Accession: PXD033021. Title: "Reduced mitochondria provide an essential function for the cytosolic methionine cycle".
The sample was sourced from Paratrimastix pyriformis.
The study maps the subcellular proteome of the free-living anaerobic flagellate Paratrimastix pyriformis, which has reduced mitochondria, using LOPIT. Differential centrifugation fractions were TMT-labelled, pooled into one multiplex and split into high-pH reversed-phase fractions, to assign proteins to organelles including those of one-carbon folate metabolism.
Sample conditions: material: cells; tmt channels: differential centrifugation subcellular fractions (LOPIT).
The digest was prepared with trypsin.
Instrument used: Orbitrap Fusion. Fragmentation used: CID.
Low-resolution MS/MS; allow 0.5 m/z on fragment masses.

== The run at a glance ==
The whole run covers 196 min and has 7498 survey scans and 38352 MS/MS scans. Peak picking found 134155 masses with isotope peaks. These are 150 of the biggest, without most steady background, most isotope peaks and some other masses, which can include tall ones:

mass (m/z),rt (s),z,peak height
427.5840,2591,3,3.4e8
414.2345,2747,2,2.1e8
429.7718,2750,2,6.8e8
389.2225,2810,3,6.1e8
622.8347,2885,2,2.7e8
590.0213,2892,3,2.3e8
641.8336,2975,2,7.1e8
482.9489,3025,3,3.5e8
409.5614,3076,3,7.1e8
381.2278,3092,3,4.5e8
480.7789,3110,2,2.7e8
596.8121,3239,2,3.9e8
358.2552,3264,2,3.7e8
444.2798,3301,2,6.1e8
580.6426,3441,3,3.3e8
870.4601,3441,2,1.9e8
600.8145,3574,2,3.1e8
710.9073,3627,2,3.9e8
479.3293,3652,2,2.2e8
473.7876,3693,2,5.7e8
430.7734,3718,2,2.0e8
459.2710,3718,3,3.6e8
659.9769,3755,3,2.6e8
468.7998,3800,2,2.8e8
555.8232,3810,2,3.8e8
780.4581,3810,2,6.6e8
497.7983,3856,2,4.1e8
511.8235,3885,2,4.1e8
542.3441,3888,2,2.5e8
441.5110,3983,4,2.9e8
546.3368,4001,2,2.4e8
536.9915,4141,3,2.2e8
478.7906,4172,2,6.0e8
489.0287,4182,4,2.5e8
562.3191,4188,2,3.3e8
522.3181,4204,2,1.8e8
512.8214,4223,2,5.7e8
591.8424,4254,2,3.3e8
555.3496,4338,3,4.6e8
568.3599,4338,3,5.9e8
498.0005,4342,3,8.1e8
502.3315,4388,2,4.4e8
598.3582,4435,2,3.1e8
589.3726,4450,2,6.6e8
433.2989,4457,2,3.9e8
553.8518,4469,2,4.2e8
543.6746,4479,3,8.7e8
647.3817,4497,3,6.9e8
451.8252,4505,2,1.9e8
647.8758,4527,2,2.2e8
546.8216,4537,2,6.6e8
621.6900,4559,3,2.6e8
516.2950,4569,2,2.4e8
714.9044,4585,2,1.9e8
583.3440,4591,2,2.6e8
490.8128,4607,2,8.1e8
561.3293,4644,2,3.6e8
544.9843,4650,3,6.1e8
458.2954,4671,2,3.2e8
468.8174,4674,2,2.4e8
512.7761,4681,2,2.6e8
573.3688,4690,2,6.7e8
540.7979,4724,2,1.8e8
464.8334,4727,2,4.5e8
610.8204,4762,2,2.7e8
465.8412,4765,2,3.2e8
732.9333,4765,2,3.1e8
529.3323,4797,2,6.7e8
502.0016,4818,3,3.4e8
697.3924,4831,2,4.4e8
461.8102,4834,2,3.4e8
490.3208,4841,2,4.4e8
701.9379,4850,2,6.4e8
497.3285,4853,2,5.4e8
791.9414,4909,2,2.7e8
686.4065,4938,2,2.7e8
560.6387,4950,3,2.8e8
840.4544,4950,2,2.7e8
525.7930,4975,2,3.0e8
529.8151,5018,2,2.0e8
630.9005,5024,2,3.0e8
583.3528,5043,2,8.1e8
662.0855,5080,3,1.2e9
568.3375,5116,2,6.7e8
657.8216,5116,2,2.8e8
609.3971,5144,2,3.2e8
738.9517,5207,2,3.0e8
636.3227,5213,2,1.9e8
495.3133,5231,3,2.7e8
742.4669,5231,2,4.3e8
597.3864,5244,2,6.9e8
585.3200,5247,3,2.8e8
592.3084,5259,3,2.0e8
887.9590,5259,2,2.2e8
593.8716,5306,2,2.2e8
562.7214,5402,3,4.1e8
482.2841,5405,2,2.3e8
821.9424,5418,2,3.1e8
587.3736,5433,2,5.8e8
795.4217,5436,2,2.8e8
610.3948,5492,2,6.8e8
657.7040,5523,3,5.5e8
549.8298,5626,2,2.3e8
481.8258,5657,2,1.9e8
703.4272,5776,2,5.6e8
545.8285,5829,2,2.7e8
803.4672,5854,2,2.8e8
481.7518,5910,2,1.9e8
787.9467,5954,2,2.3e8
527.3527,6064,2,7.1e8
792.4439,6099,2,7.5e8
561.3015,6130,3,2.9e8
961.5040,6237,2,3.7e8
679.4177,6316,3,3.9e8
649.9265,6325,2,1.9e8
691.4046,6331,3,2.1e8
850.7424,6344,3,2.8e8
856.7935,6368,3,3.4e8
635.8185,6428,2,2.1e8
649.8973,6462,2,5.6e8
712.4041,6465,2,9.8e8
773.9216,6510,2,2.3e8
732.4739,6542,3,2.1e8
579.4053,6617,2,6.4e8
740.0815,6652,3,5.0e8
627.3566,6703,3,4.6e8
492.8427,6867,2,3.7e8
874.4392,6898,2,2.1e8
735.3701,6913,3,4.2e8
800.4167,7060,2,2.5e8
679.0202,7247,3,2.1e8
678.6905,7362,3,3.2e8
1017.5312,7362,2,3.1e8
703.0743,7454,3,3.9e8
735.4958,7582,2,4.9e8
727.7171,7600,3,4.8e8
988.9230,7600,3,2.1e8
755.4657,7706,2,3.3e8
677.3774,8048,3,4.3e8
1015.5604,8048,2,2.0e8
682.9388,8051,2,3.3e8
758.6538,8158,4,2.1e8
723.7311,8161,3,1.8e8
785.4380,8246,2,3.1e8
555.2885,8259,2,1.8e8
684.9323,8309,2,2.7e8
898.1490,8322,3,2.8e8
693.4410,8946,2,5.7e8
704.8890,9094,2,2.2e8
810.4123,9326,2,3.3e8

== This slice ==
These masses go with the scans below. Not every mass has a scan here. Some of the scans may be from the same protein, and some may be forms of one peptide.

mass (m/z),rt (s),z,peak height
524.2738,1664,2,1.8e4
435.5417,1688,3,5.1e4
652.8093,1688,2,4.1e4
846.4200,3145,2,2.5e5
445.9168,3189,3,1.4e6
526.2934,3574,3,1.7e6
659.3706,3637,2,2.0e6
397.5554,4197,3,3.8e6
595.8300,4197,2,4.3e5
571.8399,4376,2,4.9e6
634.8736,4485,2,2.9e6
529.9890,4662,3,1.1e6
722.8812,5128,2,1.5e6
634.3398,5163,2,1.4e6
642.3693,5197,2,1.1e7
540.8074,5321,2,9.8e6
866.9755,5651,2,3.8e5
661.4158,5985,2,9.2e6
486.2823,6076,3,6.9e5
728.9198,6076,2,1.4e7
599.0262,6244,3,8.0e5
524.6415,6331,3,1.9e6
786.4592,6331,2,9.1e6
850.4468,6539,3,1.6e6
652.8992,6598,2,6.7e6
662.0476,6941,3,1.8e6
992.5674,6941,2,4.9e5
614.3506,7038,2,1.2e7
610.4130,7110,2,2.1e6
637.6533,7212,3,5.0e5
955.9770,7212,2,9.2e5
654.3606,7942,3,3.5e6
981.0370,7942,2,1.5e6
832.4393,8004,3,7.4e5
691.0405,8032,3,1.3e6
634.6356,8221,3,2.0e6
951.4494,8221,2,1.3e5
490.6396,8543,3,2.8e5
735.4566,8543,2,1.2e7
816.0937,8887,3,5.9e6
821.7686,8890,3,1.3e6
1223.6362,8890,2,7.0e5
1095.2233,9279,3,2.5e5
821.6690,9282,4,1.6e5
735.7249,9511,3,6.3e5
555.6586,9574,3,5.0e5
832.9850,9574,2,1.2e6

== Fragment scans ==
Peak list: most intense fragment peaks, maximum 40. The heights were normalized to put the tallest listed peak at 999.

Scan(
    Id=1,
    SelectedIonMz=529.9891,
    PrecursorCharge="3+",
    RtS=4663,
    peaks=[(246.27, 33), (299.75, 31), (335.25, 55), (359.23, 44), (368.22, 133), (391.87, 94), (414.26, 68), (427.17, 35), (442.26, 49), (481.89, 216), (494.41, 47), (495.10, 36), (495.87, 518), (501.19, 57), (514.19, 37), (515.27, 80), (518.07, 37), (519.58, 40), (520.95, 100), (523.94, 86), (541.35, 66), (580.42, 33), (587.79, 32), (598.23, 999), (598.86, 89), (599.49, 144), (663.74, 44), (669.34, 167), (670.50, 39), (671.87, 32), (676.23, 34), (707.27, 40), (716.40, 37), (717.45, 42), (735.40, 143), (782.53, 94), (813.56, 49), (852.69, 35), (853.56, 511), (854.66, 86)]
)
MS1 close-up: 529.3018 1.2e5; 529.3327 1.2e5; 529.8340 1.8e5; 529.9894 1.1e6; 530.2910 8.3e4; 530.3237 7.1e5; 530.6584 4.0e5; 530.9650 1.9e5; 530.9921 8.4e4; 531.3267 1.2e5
Assigned peaks:
y6 598.23
b7^2+ 495.87
b6 853.56
b4 669.34
y7 735.40
y7^2+ 368.22
b5^2+ 391.87
b5 782.53
b6 isotope 854.66
y10-H2O^2+ 515.27
b3 541.35
y5 501.19
b2 442.26
b4 isotope 670.50
y2 246.27
b11^2+ 671.87
b9^2+ 587.79
y6^2+ 299.75
Rank 1: (tmt)-LVVQLAHPSPAAR
Estimated confidence: 99%

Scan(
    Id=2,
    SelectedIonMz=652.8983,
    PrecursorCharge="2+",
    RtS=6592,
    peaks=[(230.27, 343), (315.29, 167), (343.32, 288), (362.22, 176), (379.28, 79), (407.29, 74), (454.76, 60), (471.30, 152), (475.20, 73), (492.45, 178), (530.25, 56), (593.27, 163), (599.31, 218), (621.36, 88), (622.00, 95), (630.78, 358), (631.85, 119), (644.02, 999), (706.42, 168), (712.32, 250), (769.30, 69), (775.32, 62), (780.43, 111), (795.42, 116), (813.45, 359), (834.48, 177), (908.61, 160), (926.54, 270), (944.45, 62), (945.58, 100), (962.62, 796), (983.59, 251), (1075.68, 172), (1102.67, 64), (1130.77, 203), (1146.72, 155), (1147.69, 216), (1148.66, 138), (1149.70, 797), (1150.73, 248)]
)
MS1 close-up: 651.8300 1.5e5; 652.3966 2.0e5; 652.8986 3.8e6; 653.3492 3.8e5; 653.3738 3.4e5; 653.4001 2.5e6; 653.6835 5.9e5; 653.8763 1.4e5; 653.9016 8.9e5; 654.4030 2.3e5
Assigned peaks:
parent-H2O^2+ 644.02
y8 962.62
b5 813.45
b1 343.32
b6 926.54
b7 983.59
b4 712.32
b3 599.31
b8 1130.77
y4 492.45
y7 834.48
y3-NH3 362.22
y6 706.42
a1 315.29
y5 593.27
b6-H2O 908.61
b2 471.30
b5-H2O 795.42
y8-NH3 945.58
y3 379.28
y4-NH3 475.20
a8 1102.67
y8-H2O 944.45
Rank 1: (tmt)-IQQLTIGFR
Estimated confidence: 99%

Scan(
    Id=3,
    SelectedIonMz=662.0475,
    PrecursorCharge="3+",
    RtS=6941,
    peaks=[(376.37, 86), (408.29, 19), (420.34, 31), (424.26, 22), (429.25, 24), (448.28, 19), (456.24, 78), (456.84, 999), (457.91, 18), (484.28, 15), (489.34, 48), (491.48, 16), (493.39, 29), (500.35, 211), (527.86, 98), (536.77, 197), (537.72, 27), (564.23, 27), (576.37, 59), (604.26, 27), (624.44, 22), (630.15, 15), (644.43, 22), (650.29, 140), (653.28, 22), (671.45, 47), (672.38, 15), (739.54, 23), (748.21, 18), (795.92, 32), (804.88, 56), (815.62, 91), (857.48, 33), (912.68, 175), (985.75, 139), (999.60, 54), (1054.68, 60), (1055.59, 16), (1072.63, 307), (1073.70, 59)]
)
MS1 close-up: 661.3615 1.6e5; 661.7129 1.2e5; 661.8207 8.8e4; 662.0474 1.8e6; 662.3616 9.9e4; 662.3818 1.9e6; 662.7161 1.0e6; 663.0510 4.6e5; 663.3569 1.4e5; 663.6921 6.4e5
Assigned peaks:
y6^2+ 456.84
b8 1072.63
y7^2+ 500.35
b8^2+ 536.77
y6 912.68
b7 985.75
b8-H2O^2+ 527.86
y5 815.62
y1 376.37
b8-H2O 1054.68
b8 isotope 1073.70
b9-H2O^2+ 576.37
b13^2+ 804.88
y7 999.60
y2 489.34
b5 671.45
b6 857.48
b13-H2O^2+ 795.92
b7^2+ 493.39
y3 604.26
y8^2+ 564.23
b12-H2O^2+ 739.54
b5 isotope 672.38
Rank 1: (tmt)-IGLGTWQSPPNDIK(tmt)
Estimated confidence: 99%

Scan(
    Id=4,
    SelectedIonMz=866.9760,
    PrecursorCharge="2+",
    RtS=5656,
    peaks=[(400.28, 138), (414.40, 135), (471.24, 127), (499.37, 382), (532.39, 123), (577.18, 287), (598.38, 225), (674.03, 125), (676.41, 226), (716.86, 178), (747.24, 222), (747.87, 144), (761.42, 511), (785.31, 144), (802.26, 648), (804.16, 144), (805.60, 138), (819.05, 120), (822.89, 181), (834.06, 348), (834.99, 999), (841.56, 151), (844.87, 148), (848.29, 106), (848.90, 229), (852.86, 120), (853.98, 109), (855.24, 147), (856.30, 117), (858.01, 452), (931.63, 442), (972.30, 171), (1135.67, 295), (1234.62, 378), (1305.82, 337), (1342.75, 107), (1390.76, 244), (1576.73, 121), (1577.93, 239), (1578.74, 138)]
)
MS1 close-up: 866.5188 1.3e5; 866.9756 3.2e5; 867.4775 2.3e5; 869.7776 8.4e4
Assigned peaks:
y7 802.26
b5 761.42
parent-H2O^2+ 858.01
b7 931.63
b3 499.37
y11 1234.62
y10 1135.67
y13 1390.76
b4 598.38
y9 972.30
y7-NH3 785.31
b2 400.28
a3 471.24
b11 1342.75
Rank 1: (tmt)-IGVVYVAPGQESER
Estimated confidence: 99%

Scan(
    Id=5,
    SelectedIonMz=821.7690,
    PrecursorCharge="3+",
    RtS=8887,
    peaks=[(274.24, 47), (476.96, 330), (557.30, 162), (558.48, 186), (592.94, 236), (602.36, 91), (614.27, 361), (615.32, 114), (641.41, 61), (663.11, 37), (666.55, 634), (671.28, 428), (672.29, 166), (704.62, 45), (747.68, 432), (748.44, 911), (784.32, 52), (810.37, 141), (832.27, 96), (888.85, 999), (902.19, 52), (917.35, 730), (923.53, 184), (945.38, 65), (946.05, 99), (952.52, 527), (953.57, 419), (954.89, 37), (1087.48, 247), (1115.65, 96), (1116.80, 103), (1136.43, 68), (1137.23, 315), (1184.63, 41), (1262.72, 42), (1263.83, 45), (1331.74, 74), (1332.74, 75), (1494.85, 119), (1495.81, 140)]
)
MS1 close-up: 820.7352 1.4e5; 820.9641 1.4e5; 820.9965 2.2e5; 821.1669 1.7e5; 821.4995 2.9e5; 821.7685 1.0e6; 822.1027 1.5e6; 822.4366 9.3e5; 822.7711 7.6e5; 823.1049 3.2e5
Assigned peaks:
y10 952.52
y7 671.28
y6 614.27
y10^2+ 476.96
y11^2+ 558.48
y7 isotope 672.29
y5 557.30
y6 isotope 615.32
y11 1115.65
b5 641.41
y8 784.32
y2 274.24
y12 1262.72
Rank 1: (tmt)-VLAGAPDM(ox)EAFYPALGGPDAVR picked at isotope +1
Estimated confidence: 90%

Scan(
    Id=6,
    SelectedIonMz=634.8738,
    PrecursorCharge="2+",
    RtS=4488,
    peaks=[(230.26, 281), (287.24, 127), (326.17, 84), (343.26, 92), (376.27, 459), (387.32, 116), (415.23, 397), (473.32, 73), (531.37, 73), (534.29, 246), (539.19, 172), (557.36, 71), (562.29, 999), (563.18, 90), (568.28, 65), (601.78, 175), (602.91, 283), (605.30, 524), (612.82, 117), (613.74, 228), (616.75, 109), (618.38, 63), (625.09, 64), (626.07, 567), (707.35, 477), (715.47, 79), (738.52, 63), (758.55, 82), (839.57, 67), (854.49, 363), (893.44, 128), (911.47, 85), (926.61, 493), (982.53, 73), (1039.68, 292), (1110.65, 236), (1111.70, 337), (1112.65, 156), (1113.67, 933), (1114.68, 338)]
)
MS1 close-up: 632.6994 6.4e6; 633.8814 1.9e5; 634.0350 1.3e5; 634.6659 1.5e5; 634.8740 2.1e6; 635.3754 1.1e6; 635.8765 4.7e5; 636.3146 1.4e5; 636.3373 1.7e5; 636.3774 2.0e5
Assigned peaks:
b3 562.29
parent-H2O^2+ 626.07
y4 707.35
y1 376.27
b2 415.23
y5 854.49
a3 534.29
y2 539.19
b6 893.44
b1 287.24
a2 387.32
b3 isotope 563.18
y6 982.53
y3-H2O 618.38
Rank 1: (tmt)-GQFAPYK(tmt)
Estimated confidence: 80%

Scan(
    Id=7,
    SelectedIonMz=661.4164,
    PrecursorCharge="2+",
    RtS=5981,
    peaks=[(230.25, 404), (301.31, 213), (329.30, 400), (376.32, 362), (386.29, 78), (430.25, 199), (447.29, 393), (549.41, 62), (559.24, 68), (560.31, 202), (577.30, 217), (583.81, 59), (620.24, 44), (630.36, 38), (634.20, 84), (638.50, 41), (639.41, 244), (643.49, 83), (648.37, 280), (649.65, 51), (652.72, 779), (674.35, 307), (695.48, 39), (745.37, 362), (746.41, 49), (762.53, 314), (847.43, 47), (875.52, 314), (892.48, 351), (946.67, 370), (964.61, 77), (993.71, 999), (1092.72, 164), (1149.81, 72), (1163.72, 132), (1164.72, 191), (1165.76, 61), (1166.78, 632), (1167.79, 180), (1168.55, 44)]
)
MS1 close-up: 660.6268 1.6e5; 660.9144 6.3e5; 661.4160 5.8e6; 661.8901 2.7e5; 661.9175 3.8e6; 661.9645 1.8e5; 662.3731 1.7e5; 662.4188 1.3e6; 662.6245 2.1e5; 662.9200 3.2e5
Assigned peaks:
y7 993.71
parent-H2O^2+ 652.72
b1 329.30
y2 447.29
b7 946.67
y1 376.32
y5 745.37
y6 892.48
b6 875.52
b5 762.53
y4 674.35
b4 648.37
b3 577.30
a1 301.31
y3 560.31
b2 430.25
b3-H2O 559.24
a3 549.41
y5 isotope 746.41
a6 847.43
a4 620.24
b4-H2O 630.36
Rank 1: (tmt)-VTFANLAK(tmt)
Estimated confidence: 99%

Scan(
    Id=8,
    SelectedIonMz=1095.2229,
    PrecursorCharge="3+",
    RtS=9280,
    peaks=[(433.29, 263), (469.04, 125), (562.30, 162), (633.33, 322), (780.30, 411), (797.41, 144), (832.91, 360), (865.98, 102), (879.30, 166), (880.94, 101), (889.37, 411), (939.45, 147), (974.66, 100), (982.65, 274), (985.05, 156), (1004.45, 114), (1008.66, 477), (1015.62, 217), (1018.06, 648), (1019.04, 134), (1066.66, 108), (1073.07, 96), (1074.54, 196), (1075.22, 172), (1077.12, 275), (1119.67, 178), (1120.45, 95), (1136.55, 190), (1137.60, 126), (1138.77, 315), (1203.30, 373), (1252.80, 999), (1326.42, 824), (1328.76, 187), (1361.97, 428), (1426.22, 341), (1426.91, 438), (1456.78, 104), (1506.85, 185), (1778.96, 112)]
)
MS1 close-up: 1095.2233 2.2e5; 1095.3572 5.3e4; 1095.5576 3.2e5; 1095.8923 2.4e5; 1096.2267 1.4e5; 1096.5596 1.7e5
Assigned peaks:
b21^2+ 1252.80
b22^2+ 1326.42
b17^2+ 1018.06
y7 1008.66
b23^2+ 1361.97
y5 780.30
b14^2+ 889.37
b20^2+ 1203.30
b13^2+ 832.91
b24^2+ 1426.22
y4 633.33
b19^2+ 1138.77
b16^2+ 982.65
y2 433.29
b18^2+ 1074.54
y8 1136.55
y12 1506.85
y8-NH3 1119.67
y6 879.30
y3 562.30
b12^2+ 797.41
y8 isotope 1137.60
Rank 1: (tmt)-HIDTAYAYDNEAAIGEALQEVFAEGK(tmt)
Estimated confidence: 90%

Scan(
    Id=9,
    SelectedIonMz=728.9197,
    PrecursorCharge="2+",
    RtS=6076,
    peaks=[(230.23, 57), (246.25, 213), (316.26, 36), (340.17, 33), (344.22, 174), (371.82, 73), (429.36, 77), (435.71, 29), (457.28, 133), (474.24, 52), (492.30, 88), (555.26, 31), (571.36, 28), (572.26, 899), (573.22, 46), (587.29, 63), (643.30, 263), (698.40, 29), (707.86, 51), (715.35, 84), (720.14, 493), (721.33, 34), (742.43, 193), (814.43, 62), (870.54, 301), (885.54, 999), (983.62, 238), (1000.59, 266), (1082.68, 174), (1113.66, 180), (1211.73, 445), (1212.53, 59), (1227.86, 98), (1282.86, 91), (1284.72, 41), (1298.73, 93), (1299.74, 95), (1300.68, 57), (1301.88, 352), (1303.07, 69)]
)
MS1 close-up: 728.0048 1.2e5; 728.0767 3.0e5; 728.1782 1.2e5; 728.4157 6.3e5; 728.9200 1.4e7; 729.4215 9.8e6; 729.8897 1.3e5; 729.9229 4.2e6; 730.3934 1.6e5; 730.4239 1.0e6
Assigned peaks:
y8 885.54
b3 572.26
parent-H2O^2+ 720.14
b9 1211.73
b6 870.54
y9 1000.59
b4 643.30
b7 983.62
y2 246.25
b5 742.43
y10 1113.66
b1 344.22
b8 1082.68
b2 or y4-NH3 457.28
b10 1282.86
y6 715.35
a2 429.36
y5 587.29
y7 814.43
y4 474.24
b3 isotope 573.22
a1 316.26
b3-NH3 555.26
y6-NH3 698.40
Rank 1: (tmt)-NLDAVQLVEAR
Estimated confidence: 99%

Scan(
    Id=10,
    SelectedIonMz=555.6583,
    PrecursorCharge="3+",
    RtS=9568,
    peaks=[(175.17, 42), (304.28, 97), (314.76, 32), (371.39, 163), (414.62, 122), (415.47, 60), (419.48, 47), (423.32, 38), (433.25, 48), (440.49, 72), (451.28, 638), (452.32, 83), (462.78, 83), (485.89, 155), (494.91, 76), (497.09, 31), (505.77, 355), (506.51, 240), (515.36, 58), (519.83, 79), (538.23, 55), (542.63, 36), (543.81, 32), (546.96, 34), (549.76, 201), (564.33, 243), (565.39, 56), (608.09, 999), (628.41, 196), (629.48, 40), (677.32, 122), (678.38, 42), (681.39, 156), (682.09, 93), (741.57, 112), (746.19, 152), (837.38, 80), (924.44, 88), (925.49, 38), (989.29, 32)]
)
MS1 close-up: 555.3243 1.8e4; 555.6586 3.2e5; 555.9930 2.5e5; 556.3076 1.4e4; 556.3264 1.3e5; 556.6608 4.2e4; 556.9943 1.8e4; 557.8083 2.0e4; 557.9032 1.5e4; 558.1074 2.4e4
Assigned peaks:
b9^2+ 608.09
y3 451.28
y4 564.33
parent-H2O^3+ 549.76
b4 628.41
b5^2+ 371.39
b10^2+ 681.39
b7-H2O^2+ 485.89
b11^2+ 746.19
b6^2+ 414.62
y5 677.32
b5 741.57
y2 304.28
y7 924.44
y3 isotope 452.32
y7^2+ 462.78
y6 837.38
b7^2+ 494.91
b3 515.36
y4 isotope 565.39
y3-H2O 433.25
y6^2+ 419.48
y1 175.17
y5 isotope 678.38
b4 isotope 629.48
y7 isotope 925.49
b4^2+ 314.76
Rank 1: (tmt)-ATLLLSC(cam)LLFER
Estimated confidence: 99%

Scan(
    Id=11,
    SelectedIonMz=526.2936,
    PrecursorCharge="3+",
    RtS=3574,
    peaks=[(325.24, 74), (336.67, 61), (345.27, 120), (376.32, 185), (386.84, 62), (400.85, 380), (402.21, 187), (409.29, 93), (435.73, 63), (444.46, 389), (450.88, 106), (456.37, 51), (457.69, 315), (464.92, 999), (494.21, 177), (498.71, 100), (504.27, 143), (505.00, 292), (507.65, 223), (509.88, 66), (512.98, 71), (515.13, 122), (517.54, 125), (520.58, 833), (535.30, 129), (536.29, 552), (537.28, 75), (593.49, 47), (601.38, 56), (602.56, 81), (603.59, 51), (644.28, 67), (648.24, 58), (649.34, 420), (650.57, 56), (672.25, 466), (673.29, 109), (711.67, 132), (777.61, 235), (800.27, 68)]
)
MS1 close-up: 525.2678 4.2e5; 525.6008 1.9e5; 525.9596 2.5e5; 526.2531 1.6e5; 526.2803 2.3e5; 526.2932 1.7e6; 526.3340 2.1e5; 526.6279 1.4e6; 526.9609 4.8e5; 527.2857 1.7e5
Assigned peaks:
b6^2+ 464.92
parent-H2O^3+ 520.58
y2 536.29
b4 672.25
y3 649.34
b5^2+ 400.85
y1 376.32
b3 535.30
b4 isotope 673.29
y2 isotope 537.28
y3^2+ 325.24
b5 800.27
b4^2+ 336.67
Rank 1: (tmt)-FSAHQQLC(cam)K(tmt)
Estimated confidence: 99%

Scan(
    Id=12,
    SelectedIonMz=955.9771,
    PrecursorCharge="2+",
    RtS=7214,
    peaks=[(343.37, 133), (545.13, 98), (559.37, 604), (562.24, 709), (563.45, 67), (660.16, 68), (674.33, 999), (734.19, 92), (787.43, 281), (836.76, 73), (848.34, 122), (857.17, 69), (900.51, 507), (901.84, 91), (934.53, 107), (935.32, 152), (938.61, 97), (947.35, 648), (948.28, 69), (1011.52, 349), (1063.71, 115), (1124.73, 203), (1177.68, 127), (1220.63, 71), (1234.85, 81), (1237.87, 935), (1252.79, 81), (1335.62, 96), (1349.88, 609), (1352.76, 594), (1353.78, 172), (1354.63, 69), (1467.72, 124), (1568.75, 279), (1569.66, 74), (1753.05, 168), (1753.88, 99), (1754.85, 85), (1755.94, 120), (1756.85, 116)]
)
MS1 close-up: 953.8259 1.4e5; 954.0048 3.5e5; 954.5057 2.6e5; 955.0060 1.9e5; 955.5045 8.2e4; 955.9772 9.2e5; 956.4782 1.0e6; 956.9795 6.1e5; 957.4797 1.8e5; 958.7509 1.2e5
Assigned peaks:
b4 674.33
y10 1237.87
y4 562.24
parent-H2O^2+ 947.35
b10 1349.88
b3 559.37
y11 1352.76
b6 900.51
y8 1011.52
b5 787.43
y13 1568.75
y9 1124.73
y11 isotope 1353.78
b1 343.37
b8 1177.68
y12 1467.72
y7 848.34
b7 1063.71
y11-NH3 1335.62
y6 734.19
b9 1234.85
y13 isotope 1569.66
y10-NH3 1220.63
y5-NH3 660.16
Rank 1: (tmt)-LTDDLIYNGDNWSR
Estimated confidence: 99%

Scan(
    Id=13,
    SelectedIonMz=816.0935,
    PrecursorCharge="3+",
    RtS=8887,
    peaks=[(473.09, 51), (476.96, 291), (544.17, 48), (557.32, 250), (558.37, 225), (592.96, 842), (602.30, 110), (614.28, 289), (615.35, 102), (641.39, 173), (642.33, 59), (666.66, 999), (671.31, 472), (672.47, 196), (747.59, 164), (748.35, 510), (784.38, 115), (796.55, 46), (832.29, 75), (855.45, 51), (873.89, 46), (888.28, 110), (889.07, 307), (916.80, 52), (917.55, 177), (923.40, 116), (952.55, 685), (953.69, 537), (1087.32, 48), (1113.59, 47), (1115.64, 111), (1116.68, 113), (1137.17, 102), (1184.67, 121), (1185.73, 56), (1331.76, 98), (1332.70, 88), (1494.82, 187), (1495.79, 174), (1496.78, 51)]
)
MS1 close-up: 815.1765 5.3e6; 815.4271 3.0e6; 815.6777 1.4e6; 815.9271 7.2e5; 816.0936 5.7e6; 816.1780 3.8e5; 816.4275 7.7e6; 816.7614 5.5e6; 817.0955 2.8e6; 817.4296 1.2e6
Assigned peaks:
b11^2+ 666.66
b10^2+ 592.96
y10 952.55
b12^2+ 748.35
y7 671.31
y10^2+ 476.96
y6 614.28
y5 557.32
y7 isotope 672.47
b12 1494.82
b12 isotope 1495.79
b5 641.39
b10 1184.67
y8 784.38
y11 1115.64
b15^2+ 888.28
y6 isotope 615.35
b11 1331.76
b11 isotope 1332.70
b5 isotope 642.33
b10 isotope 1185.73
b16^2+ 916.80
y9 855.45
b20^2+ 1087.32
b9 1113.59
b13^2+ 796.55
Rank 1: (tmt)-VLAGAPDMEAFYPALGGPDAVR
Estimated confidence: 90%

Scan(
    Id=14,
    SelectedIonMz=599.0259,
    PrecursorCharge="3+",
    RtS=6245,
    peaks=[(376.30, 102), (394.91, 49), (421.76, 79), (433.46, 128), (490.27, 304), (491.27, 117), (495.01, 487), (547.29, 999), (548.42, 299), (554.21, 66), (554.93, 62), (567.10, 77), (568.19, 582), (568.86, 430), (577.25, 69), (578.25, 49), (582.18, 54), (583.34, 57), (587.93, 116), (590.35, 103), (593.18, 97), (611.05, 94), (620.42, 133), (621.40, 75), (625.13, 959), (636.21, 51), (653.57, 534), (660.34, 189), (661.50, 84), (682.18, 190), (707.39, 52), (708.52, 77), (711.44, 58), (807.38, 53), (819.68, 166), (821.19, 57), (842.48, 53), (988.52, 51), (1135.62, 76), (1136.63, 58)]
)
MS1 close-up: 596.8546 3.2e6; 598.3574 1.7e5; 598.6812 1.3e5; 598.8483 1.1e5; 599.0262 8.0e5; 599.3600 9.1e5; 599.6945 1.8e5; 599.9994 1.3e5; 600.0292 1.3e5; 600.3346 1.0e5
Assigned peaks:
y4 547.29
b9^2+ 625.13
b8^2+ 568.19
b10^2+ 653.57
b7^2+ 495.01
y3 490.27
y4 isotope 548.42
b11^2+ 682.18
y5 660.34
y2 433.46
y3 isotope 491.27
y1 376.30
parent-H2O^3+ 593.18
y5 isotope 661.50
b8 1135.62
b8 isotope 1136.63
b6-NH3 842.48
y6 807.38
b7 988.52
b5^2+ 394.91
Rank 1: (tmt)-RGVFVAEFIGGGK(tmt)
Estimated confidence: 99%

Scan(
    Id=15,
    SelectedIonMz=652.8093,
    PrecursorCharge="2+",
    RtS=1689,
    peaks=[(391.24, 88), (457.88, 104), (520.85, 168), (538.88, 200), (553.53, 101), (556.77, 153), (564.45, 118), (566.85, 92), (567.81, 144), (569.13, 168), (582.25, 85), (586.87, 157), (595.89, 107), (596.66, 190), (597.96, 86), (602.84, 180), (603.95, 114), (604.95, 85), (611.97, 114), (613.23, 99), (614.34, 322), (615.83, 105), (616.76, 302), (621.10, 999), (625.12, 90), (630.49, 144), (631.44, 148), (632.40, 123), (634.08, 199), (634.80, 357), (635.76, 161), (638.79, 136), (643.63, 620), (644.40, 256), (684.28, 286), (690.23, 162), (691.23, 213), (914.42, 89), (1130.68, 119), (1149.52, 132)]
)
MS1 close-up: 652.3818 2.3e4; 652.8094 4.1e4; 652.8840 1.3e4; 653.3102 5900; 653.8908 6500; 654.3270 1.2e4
Assigned peaks:
y5 621.10
parent-H2O^2+ 643.63
b4 684.28
b3 569.13
b6 914.42
y3 391.24
Rank 1: (tmt)-HMADTESER
Estimated confidence: 95%

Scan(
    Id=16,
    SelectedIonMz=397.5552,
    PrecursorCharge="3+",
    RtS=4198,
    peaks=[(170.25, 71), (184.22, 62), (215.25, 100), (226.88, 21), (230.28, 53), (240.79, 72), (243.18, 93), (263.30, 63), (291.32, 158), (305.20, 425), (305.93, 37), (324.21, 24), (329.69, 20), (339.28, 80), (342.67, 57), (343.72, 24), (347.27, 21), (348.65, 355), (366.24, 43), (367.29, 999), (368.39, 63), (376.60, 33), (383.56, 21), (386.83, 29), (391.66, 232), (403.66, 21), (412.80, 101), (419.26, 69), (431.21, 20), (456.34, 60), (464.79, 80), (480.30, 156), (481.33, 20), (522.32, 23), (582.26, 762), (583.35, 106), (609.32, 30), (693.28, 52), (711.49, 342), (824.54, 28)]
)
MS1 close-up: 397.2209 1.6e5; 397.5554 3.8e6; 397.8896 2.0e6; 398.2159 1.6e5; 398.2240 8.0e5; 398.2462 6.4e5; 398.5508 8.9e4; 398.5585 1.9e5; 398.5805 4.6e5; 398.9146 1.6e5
Assigned peaks:
b1 367.29
y4 582.26
b3^2+ 305.20
y5 711.49
parent-H2O^3+ 391.66
b2 480.30
y4 isotope 583.35
y6^2+ 412.80
b5^2+ 464.79
a1 339.28
b2^2+ 240.79
y3 419.26
y2 263.30
b1 isotope 368.39
b1^2+ 184.22
b3 609.32
b4^2+ 386.83
y6 824.54
b2 isotope 481.33
Rank 1: (tmt)-HLEYRPF
Estimated confidence: 98%

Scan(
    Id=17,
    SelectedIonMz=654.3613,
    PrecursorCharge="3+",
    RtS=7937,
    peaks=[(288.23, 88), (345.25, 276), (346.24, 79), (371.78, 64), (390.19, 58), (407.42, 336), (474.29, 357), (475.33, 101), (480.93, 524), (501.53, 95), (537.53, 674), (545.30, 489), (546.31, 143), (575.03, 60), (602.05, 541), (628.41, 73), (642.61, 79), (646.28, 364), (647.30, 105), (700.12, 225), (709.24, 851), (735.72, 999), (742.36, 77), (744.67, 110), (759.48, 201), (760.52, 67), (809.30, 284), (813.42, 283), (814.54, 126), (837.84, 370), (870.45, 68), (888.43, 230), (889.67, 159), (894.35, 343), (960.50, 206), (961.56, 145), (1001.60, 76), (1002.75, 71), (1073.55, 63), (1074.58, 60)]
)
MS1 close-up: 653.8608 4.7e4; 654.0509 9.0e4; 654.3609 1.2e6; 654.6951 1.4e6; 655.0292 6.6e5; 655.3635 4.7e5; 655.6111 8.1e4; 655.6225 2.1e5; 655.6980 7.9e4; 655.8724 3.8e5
Assigned peaks:
b11^2+ 709.24
b8^2+ 537.53
b9^2+ 602.05
b7^2+ 480.93
y5 545.30
b14^2+ 837.84
y6 646.28
y4 474.29
b15^2+ 894.35
b6^2+ 407.42
b13^2+ 809.30
b6 813.42
y3 345.25
y8 888.43
b11-H2O^2+ 700.12
b7 960.50
y7 759.48
b7 isotope 961.56
y5 isotope 546.31
b6 isotope 814.54
b12^2+ 744.67
y6 isotope 647.30
y4 isotope 475.33
y9^2+ 501.53
y2 288.23
y9 1001.60
y8-H2O 870.45
y7 isotope 760.52
b8 1073.55
y10^2+ 575.03
Rank 1: (tmt)-VNNANAFIELTAEGLR
Estimated confidence: 99%

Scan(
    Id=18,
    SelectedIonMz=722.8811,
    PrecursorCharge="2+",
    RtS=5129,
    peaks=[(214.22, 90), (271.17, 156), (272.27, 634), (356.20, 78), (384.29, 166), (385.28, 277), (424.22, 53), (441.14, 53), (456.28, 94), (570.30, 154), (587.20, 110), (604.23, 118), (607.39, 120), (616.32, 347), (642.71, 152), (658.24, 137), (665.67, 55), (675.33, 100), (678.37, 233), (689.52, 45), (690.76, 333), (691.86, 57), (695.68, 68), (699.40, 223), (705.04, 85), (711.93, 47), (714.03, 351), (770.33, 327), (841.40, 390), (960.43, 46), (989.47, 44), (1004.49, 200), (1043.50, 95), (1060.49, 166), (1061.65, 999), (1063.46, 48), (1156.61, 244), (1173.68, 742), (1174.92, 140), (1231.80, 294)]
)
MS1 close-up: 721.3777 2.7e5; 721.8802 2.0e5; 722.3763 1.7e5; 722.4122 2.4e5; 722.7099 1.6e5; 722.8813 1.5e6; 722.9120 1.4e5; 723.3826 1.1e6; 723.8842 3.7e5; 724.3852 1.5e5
Assigned peaks:
y10 1061.65
b12 1173.68
y2 272.27
y8 841.40
parent-H2O^2+ 714.03
y12^2+ 616.32
y7 770.33
y12 1231.80
y3 385.28
b12-NH3 or y11-H2O 1156.61
y6 699.40
y9 1004.49
b4 384.29
b11 1060.49
b3 271.17
y5 570.30
b7-NH3 658.24
y12-H2O^2+ 607.39
b6 604.23
b6-NH3 587.20
b7 675.33
b11-NH3 or y10-H2O 1043.50
y4 456.28
b2 214.22
a4 356.20
b5 441.14
b5-NH3 424.22
b10 989.47
Rank 1: NVGIGYAAENALPR
Estimated confidence: 99%

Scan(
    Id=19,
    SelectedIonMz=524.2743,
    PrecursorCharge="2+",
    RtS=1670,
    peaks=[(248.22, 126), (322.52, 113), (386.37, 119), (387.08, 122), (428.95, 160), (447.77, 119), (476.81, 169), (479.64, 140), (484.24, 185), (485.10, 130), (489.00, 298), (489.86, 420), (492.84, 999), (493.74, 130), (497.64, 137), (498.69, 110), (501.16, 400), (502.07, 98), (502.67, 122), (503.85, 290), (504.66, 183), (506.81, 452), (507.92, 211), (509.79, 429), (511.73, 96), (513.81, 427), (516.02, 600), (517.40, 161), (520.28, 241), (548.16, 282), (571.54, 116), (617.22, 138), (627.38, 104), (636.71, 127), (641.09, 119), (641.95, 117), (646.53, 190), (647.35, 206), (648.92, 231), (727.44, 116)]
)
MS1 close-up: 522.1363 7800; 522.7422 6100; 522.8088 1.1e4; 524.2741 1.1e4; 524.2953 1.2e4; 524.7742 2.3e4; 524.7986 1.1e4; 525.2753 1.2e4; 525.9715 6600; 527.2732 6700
Assigned peaks: no assignments
Rank 1: unidentified

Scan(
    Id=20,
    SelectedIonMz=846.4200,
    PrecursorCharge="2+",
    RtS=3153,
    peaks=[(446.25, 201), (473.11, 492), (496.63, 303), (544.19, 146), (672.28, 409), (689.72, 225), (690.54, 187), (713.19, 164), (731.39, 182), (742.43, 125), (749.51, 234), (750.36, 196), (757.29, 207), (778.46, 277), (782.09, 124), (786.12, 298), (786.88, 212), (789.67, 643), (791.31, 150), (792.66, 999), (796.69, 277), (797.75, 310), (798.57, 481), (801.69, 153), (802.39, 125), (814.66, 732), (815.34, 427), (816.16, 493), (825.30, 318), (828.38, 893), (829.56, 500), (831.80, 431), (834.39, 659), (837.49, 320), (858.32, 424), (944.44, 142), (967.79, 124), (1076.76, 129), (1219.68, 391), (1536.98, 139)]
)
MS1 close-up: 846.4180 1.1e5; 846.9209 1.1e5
Assigned peaks:
y7 834.39
b2 473.11
b7 858.32
y12 1219.68
parent-H2O^2+ 837.49
b3 544.19
Rank 1: (tmt)-QDAAAGDQFQQGAR
Estimated confidence: 60%

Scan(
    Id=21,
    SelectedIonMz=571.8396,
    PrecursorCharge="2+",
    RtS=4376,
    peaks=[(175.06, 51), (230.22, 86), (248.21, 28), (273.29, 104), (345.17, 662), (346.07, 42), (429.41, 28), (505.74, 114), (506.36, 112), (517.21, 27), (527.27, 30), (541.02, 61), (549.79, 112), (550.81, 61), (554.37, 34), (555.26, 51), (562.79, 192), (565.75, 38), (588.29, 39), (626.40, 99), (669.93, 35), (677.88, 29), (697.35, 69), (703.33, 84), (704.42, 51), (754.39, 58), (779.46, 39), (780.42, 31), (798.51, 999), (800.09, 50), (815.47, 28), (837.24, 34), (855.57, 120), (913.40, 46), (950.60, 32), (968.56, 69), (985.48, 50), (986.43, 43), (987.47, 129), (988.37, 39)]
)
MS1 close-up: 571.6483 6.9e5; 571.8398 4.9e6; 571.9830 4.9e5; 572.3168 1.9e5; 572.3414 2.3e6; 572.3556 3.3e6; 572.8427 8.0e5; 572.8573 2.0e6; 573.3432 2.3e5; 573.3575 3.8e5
Assigned peaks:
y8 798.51
b1 345.17
parent-H2O^2+ 562.79
b7 855.57
b4 626.40
b8 968.56
b5 697.35
b6 754.39
b3 555.26
y1 175.06
y6 588.29
b8-H2O 950.60
a3 527.27
y5 517.21
Rank 1: (tmt)-DPIAAGTLR
Estimated confidence: 99%

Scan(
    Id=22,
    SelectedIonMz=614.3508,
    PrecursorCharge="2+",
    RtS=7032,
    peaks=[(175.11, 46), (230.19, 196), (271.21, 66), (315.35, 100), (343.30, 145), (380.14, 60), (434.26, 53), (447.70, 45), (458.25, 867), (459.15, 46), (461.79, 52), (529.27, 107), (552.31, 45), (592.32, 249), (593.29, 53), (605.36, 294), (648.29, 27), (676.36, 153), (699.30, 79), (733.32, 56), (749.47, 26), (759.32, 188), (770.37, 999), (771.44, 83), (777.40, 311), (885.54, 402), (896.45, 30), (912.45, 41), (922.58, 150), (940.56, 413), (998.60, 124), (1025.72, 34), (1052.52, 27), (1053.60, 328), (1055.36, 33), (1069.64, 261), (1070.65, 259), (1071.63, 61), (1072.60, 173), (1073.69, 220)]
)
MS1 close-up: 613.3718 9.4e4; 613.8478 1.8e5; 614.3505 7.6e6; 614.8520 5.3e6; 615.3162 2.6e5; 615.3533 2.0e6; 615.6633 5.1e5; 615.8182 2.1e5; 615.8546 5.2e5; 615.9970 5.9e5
Assigned peaks:
y6 770.37
b2 458.25
b6 940.56
y7 885.54
b7 1053.60
b5 777.40
parent-H2O^2+ 605.36
b5-H2O 759.32
b4 676.36
b6-H2O 922.58
b1 343.30
b3 529.27
a1 315.35
y6 isotope 771.44
y5 699.30
y2-NH3 271.21
y1 175.11
b2 isotope 459.15
y4 552.31
a6 912.45
a4 648.29
a5 749.47
Rank 1: (tmt)-IDAFTYLR
Estimated confidence: 99%

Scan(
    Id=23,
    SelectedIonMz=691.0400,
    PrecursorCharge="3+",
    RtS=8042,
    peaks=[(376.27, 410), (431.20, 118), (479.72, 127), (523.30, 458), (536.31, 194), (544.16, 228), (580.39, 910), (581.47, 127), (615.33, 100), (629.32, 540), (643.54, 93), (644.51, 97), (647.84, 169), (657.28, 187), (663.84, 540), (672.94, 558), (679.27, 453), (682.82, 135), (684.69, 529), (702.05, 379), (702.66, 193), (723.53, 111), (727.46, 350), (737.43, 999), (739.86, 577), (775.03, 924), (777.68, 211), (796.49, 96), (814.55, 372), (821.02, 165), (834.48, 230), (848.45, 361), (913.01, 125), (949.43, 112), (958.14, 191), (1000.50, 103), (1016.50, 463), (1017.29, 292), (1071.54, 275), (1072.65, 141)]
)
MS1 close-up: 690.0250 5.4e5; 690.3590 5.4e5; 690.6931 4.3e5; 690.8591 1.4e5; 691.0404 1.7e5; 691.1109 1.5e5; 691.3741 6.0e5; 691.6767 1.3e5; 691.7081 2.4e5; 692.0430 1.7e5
Assigned peaks:
b10-H2O^2+ 737.43
b11^2+ 775.03
y3 580.39
b9^2+ 672.94
b9-H2O^2+ 663.84
b8^2+ 629.32
y2 523.30
y1 376.27
y5 814.55
b12^2+ 848.45
y4 727.46
b7 1071.54
b7^2+ 536.31
b7 isotope 1072.65
b6^2+ 479.72
y3 isotope 581.47
y6 1000.50
a3 615.33
y11^2+ or y5-H2O 796.49
Rank 1: (tmt)-HIYEDALWSFGFK(tmt)
Estimated confidence: 99%

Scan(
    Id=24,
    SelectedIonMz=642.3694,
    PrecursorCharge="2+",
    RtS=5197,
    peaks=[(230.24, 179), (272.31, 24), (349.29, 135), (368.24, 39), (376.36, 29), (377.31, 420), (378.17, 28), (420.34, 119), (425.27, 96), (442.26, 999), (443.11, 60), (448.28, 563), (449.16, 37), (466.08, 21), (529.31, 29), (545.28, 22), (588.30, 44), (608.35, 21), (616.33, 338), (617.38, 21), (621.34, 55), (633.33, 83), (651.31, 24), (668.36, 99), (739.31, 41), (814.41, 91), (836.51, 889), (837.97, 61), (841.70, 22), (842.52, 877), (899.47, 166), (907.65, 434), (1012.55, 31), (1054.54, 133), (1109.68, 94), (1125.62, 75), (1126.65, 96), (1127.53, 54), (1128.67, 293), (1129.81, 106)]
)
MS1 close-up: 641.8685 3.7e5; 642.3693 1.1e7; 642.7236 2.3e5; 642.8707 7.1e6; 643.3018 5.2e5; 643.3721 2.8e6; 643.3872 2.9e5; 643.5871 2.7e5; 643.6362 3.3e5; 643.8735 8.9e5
Assigned peaks:
y4 442.26
y8 836.51
b6 842.52
b2 448.28
y9 907.65
b1 377.31
b4 616.33
b7 899.47
a1 349.29
a2 420.34
y6 668.36
y4-NH3 425.27
b9 1109.68
a6 814.41
parent-H2O^2+ 633.33
y4 isotope 443.11
a4 588.30
y7 739.31
y3-NH3 368.24
b2 isotope 449.16
b1 isotope 378.17
y6-NH3 651.31
b3 545.28
b4 isotope 617.38
Rank 1: (tmt)-FAPAPEGPLR
Estimated confidence: 99%

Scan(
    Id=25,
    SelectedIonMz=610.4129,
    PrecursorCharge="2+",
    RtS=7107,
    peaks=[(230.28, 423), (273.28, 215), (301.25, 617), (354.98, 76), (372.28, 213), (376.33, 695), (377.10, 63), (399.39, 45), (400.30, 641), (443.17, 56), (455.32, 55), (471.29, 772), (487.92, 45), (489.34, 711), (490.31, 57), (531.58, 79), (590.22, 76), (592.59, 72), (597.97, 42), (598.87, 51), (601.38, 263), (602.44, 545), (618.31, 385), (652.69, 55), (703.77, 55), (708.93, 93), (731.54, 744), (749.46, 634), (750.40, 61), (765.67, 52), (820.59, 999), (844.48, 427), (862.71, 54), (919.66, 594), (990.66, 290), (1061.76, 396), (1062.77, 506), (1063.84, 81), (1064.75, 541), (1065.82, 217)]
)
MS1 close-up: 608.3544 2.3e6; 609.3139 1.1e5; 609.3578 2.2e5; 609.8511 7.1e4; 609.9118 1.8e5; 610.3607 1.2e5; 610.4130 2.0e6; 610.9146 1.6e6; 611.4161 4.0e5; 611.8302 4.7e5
Assigned peaks:
y5 820.59
b3 471.29
b5 731.54
y2 489.34
y1 376.33
b2 400.30
y4 749.46
b1 301.25
y6 919.66
y3 602.44
b6 844.48
b4 618.31
parent-H2O^2+ 601.38
a1 273.28
a2 372.28
y4 isotope 750.40
y2 isotope 490.31
Rank 1: (tmt)-AVAFLLK(tmt)
Estimated confidence: 98%

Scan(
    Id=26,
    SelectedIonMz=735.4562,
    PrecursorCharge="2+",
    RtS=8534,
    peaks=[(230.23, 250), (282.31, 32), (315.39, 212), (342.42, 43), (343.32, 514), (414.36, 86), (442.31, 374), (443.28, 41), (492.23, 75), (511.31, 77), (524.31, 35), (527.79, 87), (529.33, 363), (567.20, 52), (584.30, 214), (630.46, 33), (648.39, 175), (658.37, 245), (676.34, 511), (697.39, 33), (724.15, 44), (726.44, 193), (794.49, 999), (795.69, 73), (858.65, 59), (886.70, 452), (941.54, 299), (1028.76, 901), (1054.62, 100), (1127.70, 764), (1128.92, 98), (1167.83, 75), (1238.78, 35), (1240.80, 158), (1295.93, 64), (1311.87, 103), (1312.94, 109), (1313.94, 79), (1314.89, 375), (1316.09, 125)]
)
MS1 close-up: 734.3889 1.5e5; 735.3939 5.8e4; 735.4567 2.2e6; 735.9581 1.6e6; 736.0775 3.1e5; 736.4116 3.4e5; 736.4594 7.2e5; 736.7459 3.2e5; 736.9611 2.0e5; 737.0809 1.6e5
Assigned peaks:
y8 794.49
y10 1028.76
y11 1127.70
b1 343.32
b4 676.34
b6 886.70
b2 442.31
b3 529.33
y9 941.54
b4-H2O 658.37
y6 584.30
a1 315.39
parent-H2O^2+ 726.44
a4 648.39
b8 1054.62
a2 414.36
b3-H2O 511.31
b9 1167.83
b11 1295.93
a6 858.65
y6-NH3 567.20
b2 isotope 443.28
b10 1238.78
y7 697.39
Rank 1: (tmt)-LVSFPLPALAGR
Estimated confidence: 99%

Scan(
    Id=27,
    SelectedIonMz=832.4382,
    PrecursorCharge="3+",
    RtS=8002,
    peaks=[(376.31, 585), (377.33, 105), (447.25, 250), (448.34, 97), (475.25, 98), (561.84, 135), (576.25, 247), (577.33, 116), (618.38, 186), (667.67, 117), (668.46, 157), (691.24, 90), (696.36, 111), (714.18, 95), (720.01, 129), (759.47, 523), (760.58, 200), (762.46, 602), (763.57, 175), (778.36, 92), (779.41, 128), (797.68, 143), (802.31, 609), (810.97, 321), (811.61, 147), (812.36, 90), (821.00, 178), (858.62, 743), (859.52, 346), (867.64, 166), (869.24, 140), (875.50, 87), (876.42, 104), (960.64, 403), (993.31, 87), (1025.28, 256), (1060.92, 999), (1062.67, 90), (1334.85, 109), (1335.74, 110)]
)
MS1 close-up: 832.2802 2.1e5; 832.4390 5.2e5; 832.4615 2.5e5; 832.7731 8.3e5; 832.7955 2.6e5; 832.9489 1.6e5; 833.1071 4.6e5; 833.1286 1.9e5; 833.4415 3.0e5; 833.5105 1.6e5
Assigned peaks:
b17^2+ 1060.92
b14-H2O^2+ 858.62
b13-H2O^2+ or a6 802.31
y4 762.46
y1 376.31
b15^2+ 960.64
b13^2+ 810.97
b16^2+ 1025.28
y2 447.25
y3 576.25
b9^2+ 618.38
y4 isotope 763.57
b14^2+ 867.64
b10^2+ 667.67
y3 isotope 577.33
b11^2+ 696.36
y1 isotope 377.33
y2 isotope 448.34
b6-H2O 812.36
y5 875.50
b7 993.31
Rank 1: (tmt)-SAQC(cam)GPYELVGQTLWEAK(tmt)
Estimated confidence: 90%

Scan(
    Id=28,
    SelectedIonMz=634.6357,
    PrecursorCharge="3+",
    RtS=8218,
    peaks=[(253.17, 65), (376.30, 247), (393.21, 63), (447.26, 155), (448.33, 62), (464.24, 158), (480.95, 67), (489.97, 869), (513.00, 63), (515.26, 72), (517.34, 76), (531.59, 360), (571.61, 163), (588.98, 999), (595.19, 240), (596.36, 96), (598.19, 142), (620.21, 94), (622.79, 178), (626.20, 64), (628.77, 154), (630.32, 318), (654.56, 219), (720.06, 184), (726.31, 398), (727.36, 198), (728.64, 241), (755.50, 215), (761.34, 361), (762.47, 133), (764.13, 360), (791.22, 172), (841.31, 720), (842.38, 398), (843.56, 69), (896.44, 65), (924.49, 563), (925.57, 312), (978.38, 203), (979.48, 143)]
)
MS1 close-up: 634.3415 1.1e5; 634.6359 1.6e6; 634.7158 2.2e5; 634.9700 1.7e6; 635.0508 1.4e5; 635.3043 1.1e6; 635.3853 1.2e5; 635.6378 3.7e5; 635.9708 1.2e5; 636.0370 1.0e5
Assigned peaks:
b8^2+ 588.98
y8^2+ 489.97
y7 841.31
b6 924.49
y7 isotope 842.38
y6 726.31
b5 761.34
b7^2+ 531.59
b4 630.32
b6 isotope 925.57
y5 595.19
b9^2+ 654.56
b11^2+ 755.50
y8 978.38
y6 isotope 727.36
b10^2+ 720.06
b12^2+ 791.22
y9^2+ 571.61
y4 464.24
y4-NH3 447.26
parent-H2O^3+ 628.77
y8 isotope 979.48
b5 isotope 762.47
y5 isotope 596.36
b3 515.26
a6 896.44
y3 393.21
y4-NH3 isotope 448.33
Rank 1: (tmt)-TALDMYHDMMAAFR
Estimated confidence: 99%

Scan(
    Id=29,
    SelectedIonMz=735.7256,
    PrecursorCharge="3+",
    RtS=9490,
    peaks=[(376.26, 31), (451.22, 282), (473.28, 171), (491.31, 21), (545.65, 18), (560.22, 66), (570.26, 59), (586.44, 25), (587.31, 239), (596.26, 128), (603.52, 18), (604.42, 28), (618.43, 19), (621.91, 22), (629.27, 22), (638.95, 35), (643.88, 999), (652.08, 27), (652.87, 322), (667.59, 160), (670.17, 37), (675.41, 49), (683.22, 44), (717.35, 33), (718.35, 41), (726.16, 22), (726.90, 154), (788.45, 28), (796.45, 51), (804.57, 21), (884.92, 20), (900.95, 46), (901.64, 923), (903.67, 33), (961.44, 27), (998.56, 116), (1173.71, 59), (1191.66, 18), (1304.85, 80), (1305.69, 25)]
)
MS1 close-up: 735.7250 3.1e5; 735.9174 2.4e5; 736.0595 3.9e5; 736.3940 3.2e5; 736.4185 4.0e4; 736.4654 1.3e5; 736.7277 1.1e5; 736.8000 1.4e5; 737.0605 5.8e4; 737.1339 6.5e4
Assigned peaks:
b9-H2O^2+ 643.88
y8 901.64
b9^2+ 652.87
y8^2+ 451.22
b8-H2O^2+ 587.31
b8^2+ 596.26
b9 1304.85
b8-H2O 1173.71
b6 961.44
b9 isotope 1305.69
y7 804.57
b8 1191.66
Rank 1: (tmt)-LWDFAVETIPPSMNSLR
Estimated confidence: 90%

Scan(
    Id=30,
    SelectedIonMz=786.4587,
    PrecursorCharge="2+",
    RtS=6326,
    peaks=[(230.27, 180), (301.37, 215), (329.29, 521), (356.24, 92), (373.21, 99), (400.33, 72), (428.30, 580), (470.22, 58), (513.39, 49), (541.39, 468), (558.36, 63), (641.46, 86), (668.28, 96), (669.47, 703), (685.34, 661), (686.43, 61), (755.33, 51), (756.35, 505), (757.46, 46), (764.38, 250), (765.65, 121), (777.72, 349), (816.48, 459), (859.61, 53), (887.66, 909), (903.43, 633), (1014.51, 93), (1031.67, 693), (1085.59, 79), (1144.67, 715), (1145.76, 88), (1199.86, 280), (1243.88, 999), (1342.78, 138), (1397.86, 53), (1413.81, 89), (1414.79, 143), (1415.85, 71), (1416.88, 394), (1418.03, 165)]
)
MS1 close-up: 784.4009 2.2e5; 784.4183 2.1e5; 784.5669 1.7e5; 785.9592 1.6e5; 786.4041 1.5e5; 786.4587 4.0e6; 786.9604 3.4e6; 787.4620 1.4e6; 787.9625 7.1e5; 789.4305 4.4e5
Assigned peaks:
y11 1243.88
b6 887.66
y10 1144.67
b4 669.47
y9 1031.67
y6 685.34
y8 903.43
b2 428.30
b1 329.29
y7 756.35
b3 541.39
b5 816.48
parent-H2O^2+ 777.72
b9 1199.86
a1 301.37
y3 373.21
y6-NH3 668.28
y9-NH3 1014.51
y3-NH3 356.24
y10 isotope 1145.76
a4 641.46
b8 1085.59
a2 400.33
y6 isotope 686.43
y4-NH3 470.22
a6 859.61
b11 1397.86
a3 513.39
y7 isotope 757.46
Rank 1: (tmt)-VVLQFAPTNPTR
Estimated confidence: 99%

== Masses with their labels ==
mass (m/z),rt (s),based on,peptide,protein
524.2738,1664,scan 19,not assigned,-
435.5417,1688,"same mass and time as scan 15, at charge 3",(tmt)-HMADTESER,Actin-binding protein F (A0ABQ8UXR4)
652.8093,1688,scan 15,(tmt)-HMADTESER,Actin-binding protein F (A0ABQ8UXR4)
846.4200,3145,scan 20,(tmt)-QDAAAGDQFQQGAR (uncertain),"Actin-binding protein F (A0ABQ8UXR4), if the peptide is right"
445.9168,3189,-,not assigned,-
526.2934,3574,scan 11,(tmt)-FSAHQQLC(cam)K(tmt),Actin-binding protein F (A0ABQ8UXR4)
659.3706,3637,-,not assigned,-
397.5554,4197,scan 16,(tmt)-HLEYRPF,Actin-binding protein F (A0ABQ8UXR4)
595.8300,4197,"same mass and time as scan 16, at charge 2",(tmt)-HLEYRPF,Actin-binding protein F (A0ABQ8UXR4)
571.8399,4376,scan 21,(tmt)-DPIAAGTLR,Actin-binding protein F (A0ABQ8UXR4)
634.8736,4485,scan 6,(tmt)-GQFAPYK(tmt) (uncertain),"Actin-binding protein F (A0ABQ8UXR4), if the peptide is right"
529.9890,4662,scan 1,(tmt)-LVVQLAHPSPAAR,Actin-binding protein F (A0ABQ8UXR4)
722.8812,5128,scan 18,NVGIGYAAENALPR,Beta-amylase (A0ABQ8UFY0)
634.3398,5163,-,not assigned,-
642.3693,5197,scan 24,(tmt)-FAPAPEGPLR,Actin-binding protein F (A0ABQ8UXR4)
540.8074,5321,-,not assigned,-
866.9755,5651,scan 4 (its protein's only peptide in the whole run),(tmt)-IGVVYVAPGQESER,Ral GTPase-activating protein subunit alpha-2 (A0ABQ8UDK9) (rests on one peptide)
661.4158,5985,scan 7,(tmt)-VTFANLAK(tmt),Actin-binding protein F (A0ABQ8UXR4)
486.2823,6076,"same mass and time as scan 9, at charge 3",(tmt)-NLDAVQLVEAR,Actin-binding protein F (A0ABQ8UXR4)
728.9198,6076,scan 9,(tmt)-NLDAVQLVEAR,Actin-binding protein F (A0ABQ8UXR4)
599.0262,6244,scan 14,(tmt)-RGVFVAEFIGGGK(tmt),Actin-binding protein F (A0ABQ8UXR4)
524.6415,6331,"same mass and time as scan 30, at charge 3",(tmt)-VVLQFAPTNPTR,Actin-binding protein F (A0ABQ8UXR4)
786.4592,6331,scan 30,(tmt)-VVLQFAPTNPTR,Actin-binding protein F (A0ABQ8UXR4)
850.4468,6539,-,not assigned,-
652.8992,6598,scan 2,(tmt)-IQQLTIGFR,Actin-binding protein F (A0ABQ8UXR4)
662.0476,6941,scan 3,(tmt)-IGLGTWQSPPNDIK(tmt),Aldose reductase A (A0ABQ8UFD7)
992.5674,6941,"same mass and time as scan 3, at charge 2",(tmt)-IGLGTWQSPPNDIK(tmt),Aldose reductase A (A0ABQ8UFD7)
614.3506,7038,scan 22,(tmt)-IDAFTYLR,Beta-amylase (A0ABQ8UFY0)
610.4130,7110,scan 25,(tmt)-AVAFLLK(tmt),Actin-binding protein F (A0ABQ8UXR4)
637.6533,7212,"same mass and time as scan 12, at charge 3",(tmt)-LTDDLIYNGDNWSR,Beta-amylase (A0ABQ8UFY0)
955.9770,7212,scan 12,(tmt)-LTDDLIYNGDNWSR,Beta-amylase (A0ABQ8UFY0)
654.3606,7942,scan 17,(tmt)-VNNANAFIELTAEGLR,Actin-binding protein F (A0ABQ8UXR4)
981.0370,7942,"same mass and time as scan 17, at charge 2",(tmt)-VNNANAFIELTAEGLR,Actin-binding protein F (A0ABQ8UXR4)
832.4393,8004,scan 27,(tmt)-SAQC(cam)GPYELVGQTLWEAK(tmt),Beta-amylase (A0ABQ8UFY0)
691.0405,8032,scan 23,(tmt)-HIYEDALWSFGFK(tmt),Actin-binding protein F (A0ABQ8UXR4)
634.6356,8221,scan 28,(tmt)-TALDMYHDMMAAFR,Beta-amylase (A0ABQ8UFY0)
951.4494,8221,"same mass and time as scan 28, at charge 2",(tmt)-TALDMYHDMMAAFR,Beta-amylase (A0ABQ8UFY0)
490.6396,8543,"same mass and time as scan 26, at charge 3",(tmt)-LVSFPLPALAGR,Actin-binding protein F (A0ABQ8UXR4)
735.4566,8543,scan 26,(tmt)-LVSFPLPALAGR,Actin-binding protein F (A0ABQ8UXR4)
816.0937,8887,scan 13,(tmt)-VLAGAPDMEAFYPALGGPDAVR,Actin-binding protein F (A0ABQ8UXR4)
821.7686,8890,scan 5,(tmt)-VLAGAPDM(ox)EAFYPALGGPDAVR picked at isotope +1,Actin-binding protein F (A0ABQ8UXR4)
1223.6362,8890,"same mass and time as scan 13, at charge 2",(tmt)-VLAGAPDMEAFYPALGGPDAVR,Actin-binding protein F (A0ABQ8UXR4)
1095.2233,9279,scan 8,(tmt)-HIDTAYAYDNEAAIGEALQEVFAEGK(tmt),Aldose reductase A (A0ABQ8UFD7)
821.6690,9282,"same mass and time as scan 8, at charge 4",(tmt)-HIDTAYAYDNEAAIGEALQEVFAEGK(tmt),Aldose reductase A (A0ABQ8UFD7)
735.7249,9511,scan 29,(tmt)-LWDFAVETIPPSMNSLR,Actin-binding protein F (A0ABQ8UXR4)
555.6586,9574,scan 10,(tmt)-ATLLLSC(cam)LLFER,Actin-binding protein F (A0ABQ8UXR4)
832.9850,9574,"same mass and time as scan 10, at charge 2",(tmt)-ATLLLSC(cam)LLFER,Actin-binding protein F (A0ABQ8UXR4)

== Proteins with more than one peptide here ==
- Scans 1, 2, 5, 7, 9, 10, 11, 13, 14, 15, 16, 17, 21, 23, 24, 25, 26, 29 and 30: 18 peptides of Actin-binding protein F (PAPYR_115, A0ABQ8UXR4). These scans cover residues 204-210, 278-306, 401-422, 428-439, 506-530, 802-810, 1037-1047, 1053-1065, 1077-1085, 1925-1937, 1973-1988, 2075-2084, 2192-2200, 2231-2238 and 2303-2318 of its 2416 residues. Scans 6 and 20 may belong here too.
- Scans 3 and 8: 2 peptides of Aldose reductase A (PAPYR_6371, A0ABQ8UFD7). These scans cover residues 411-424 and 437-462 of its 705 residues.
- Scans 12, 18, 22, 27 and 28: 5 peptides of Beta-amylase (PAPYR_7290, A0ABQ8UFY0). These scans cover residues 151-164, 356-387 and 406-427 of its 438 residues.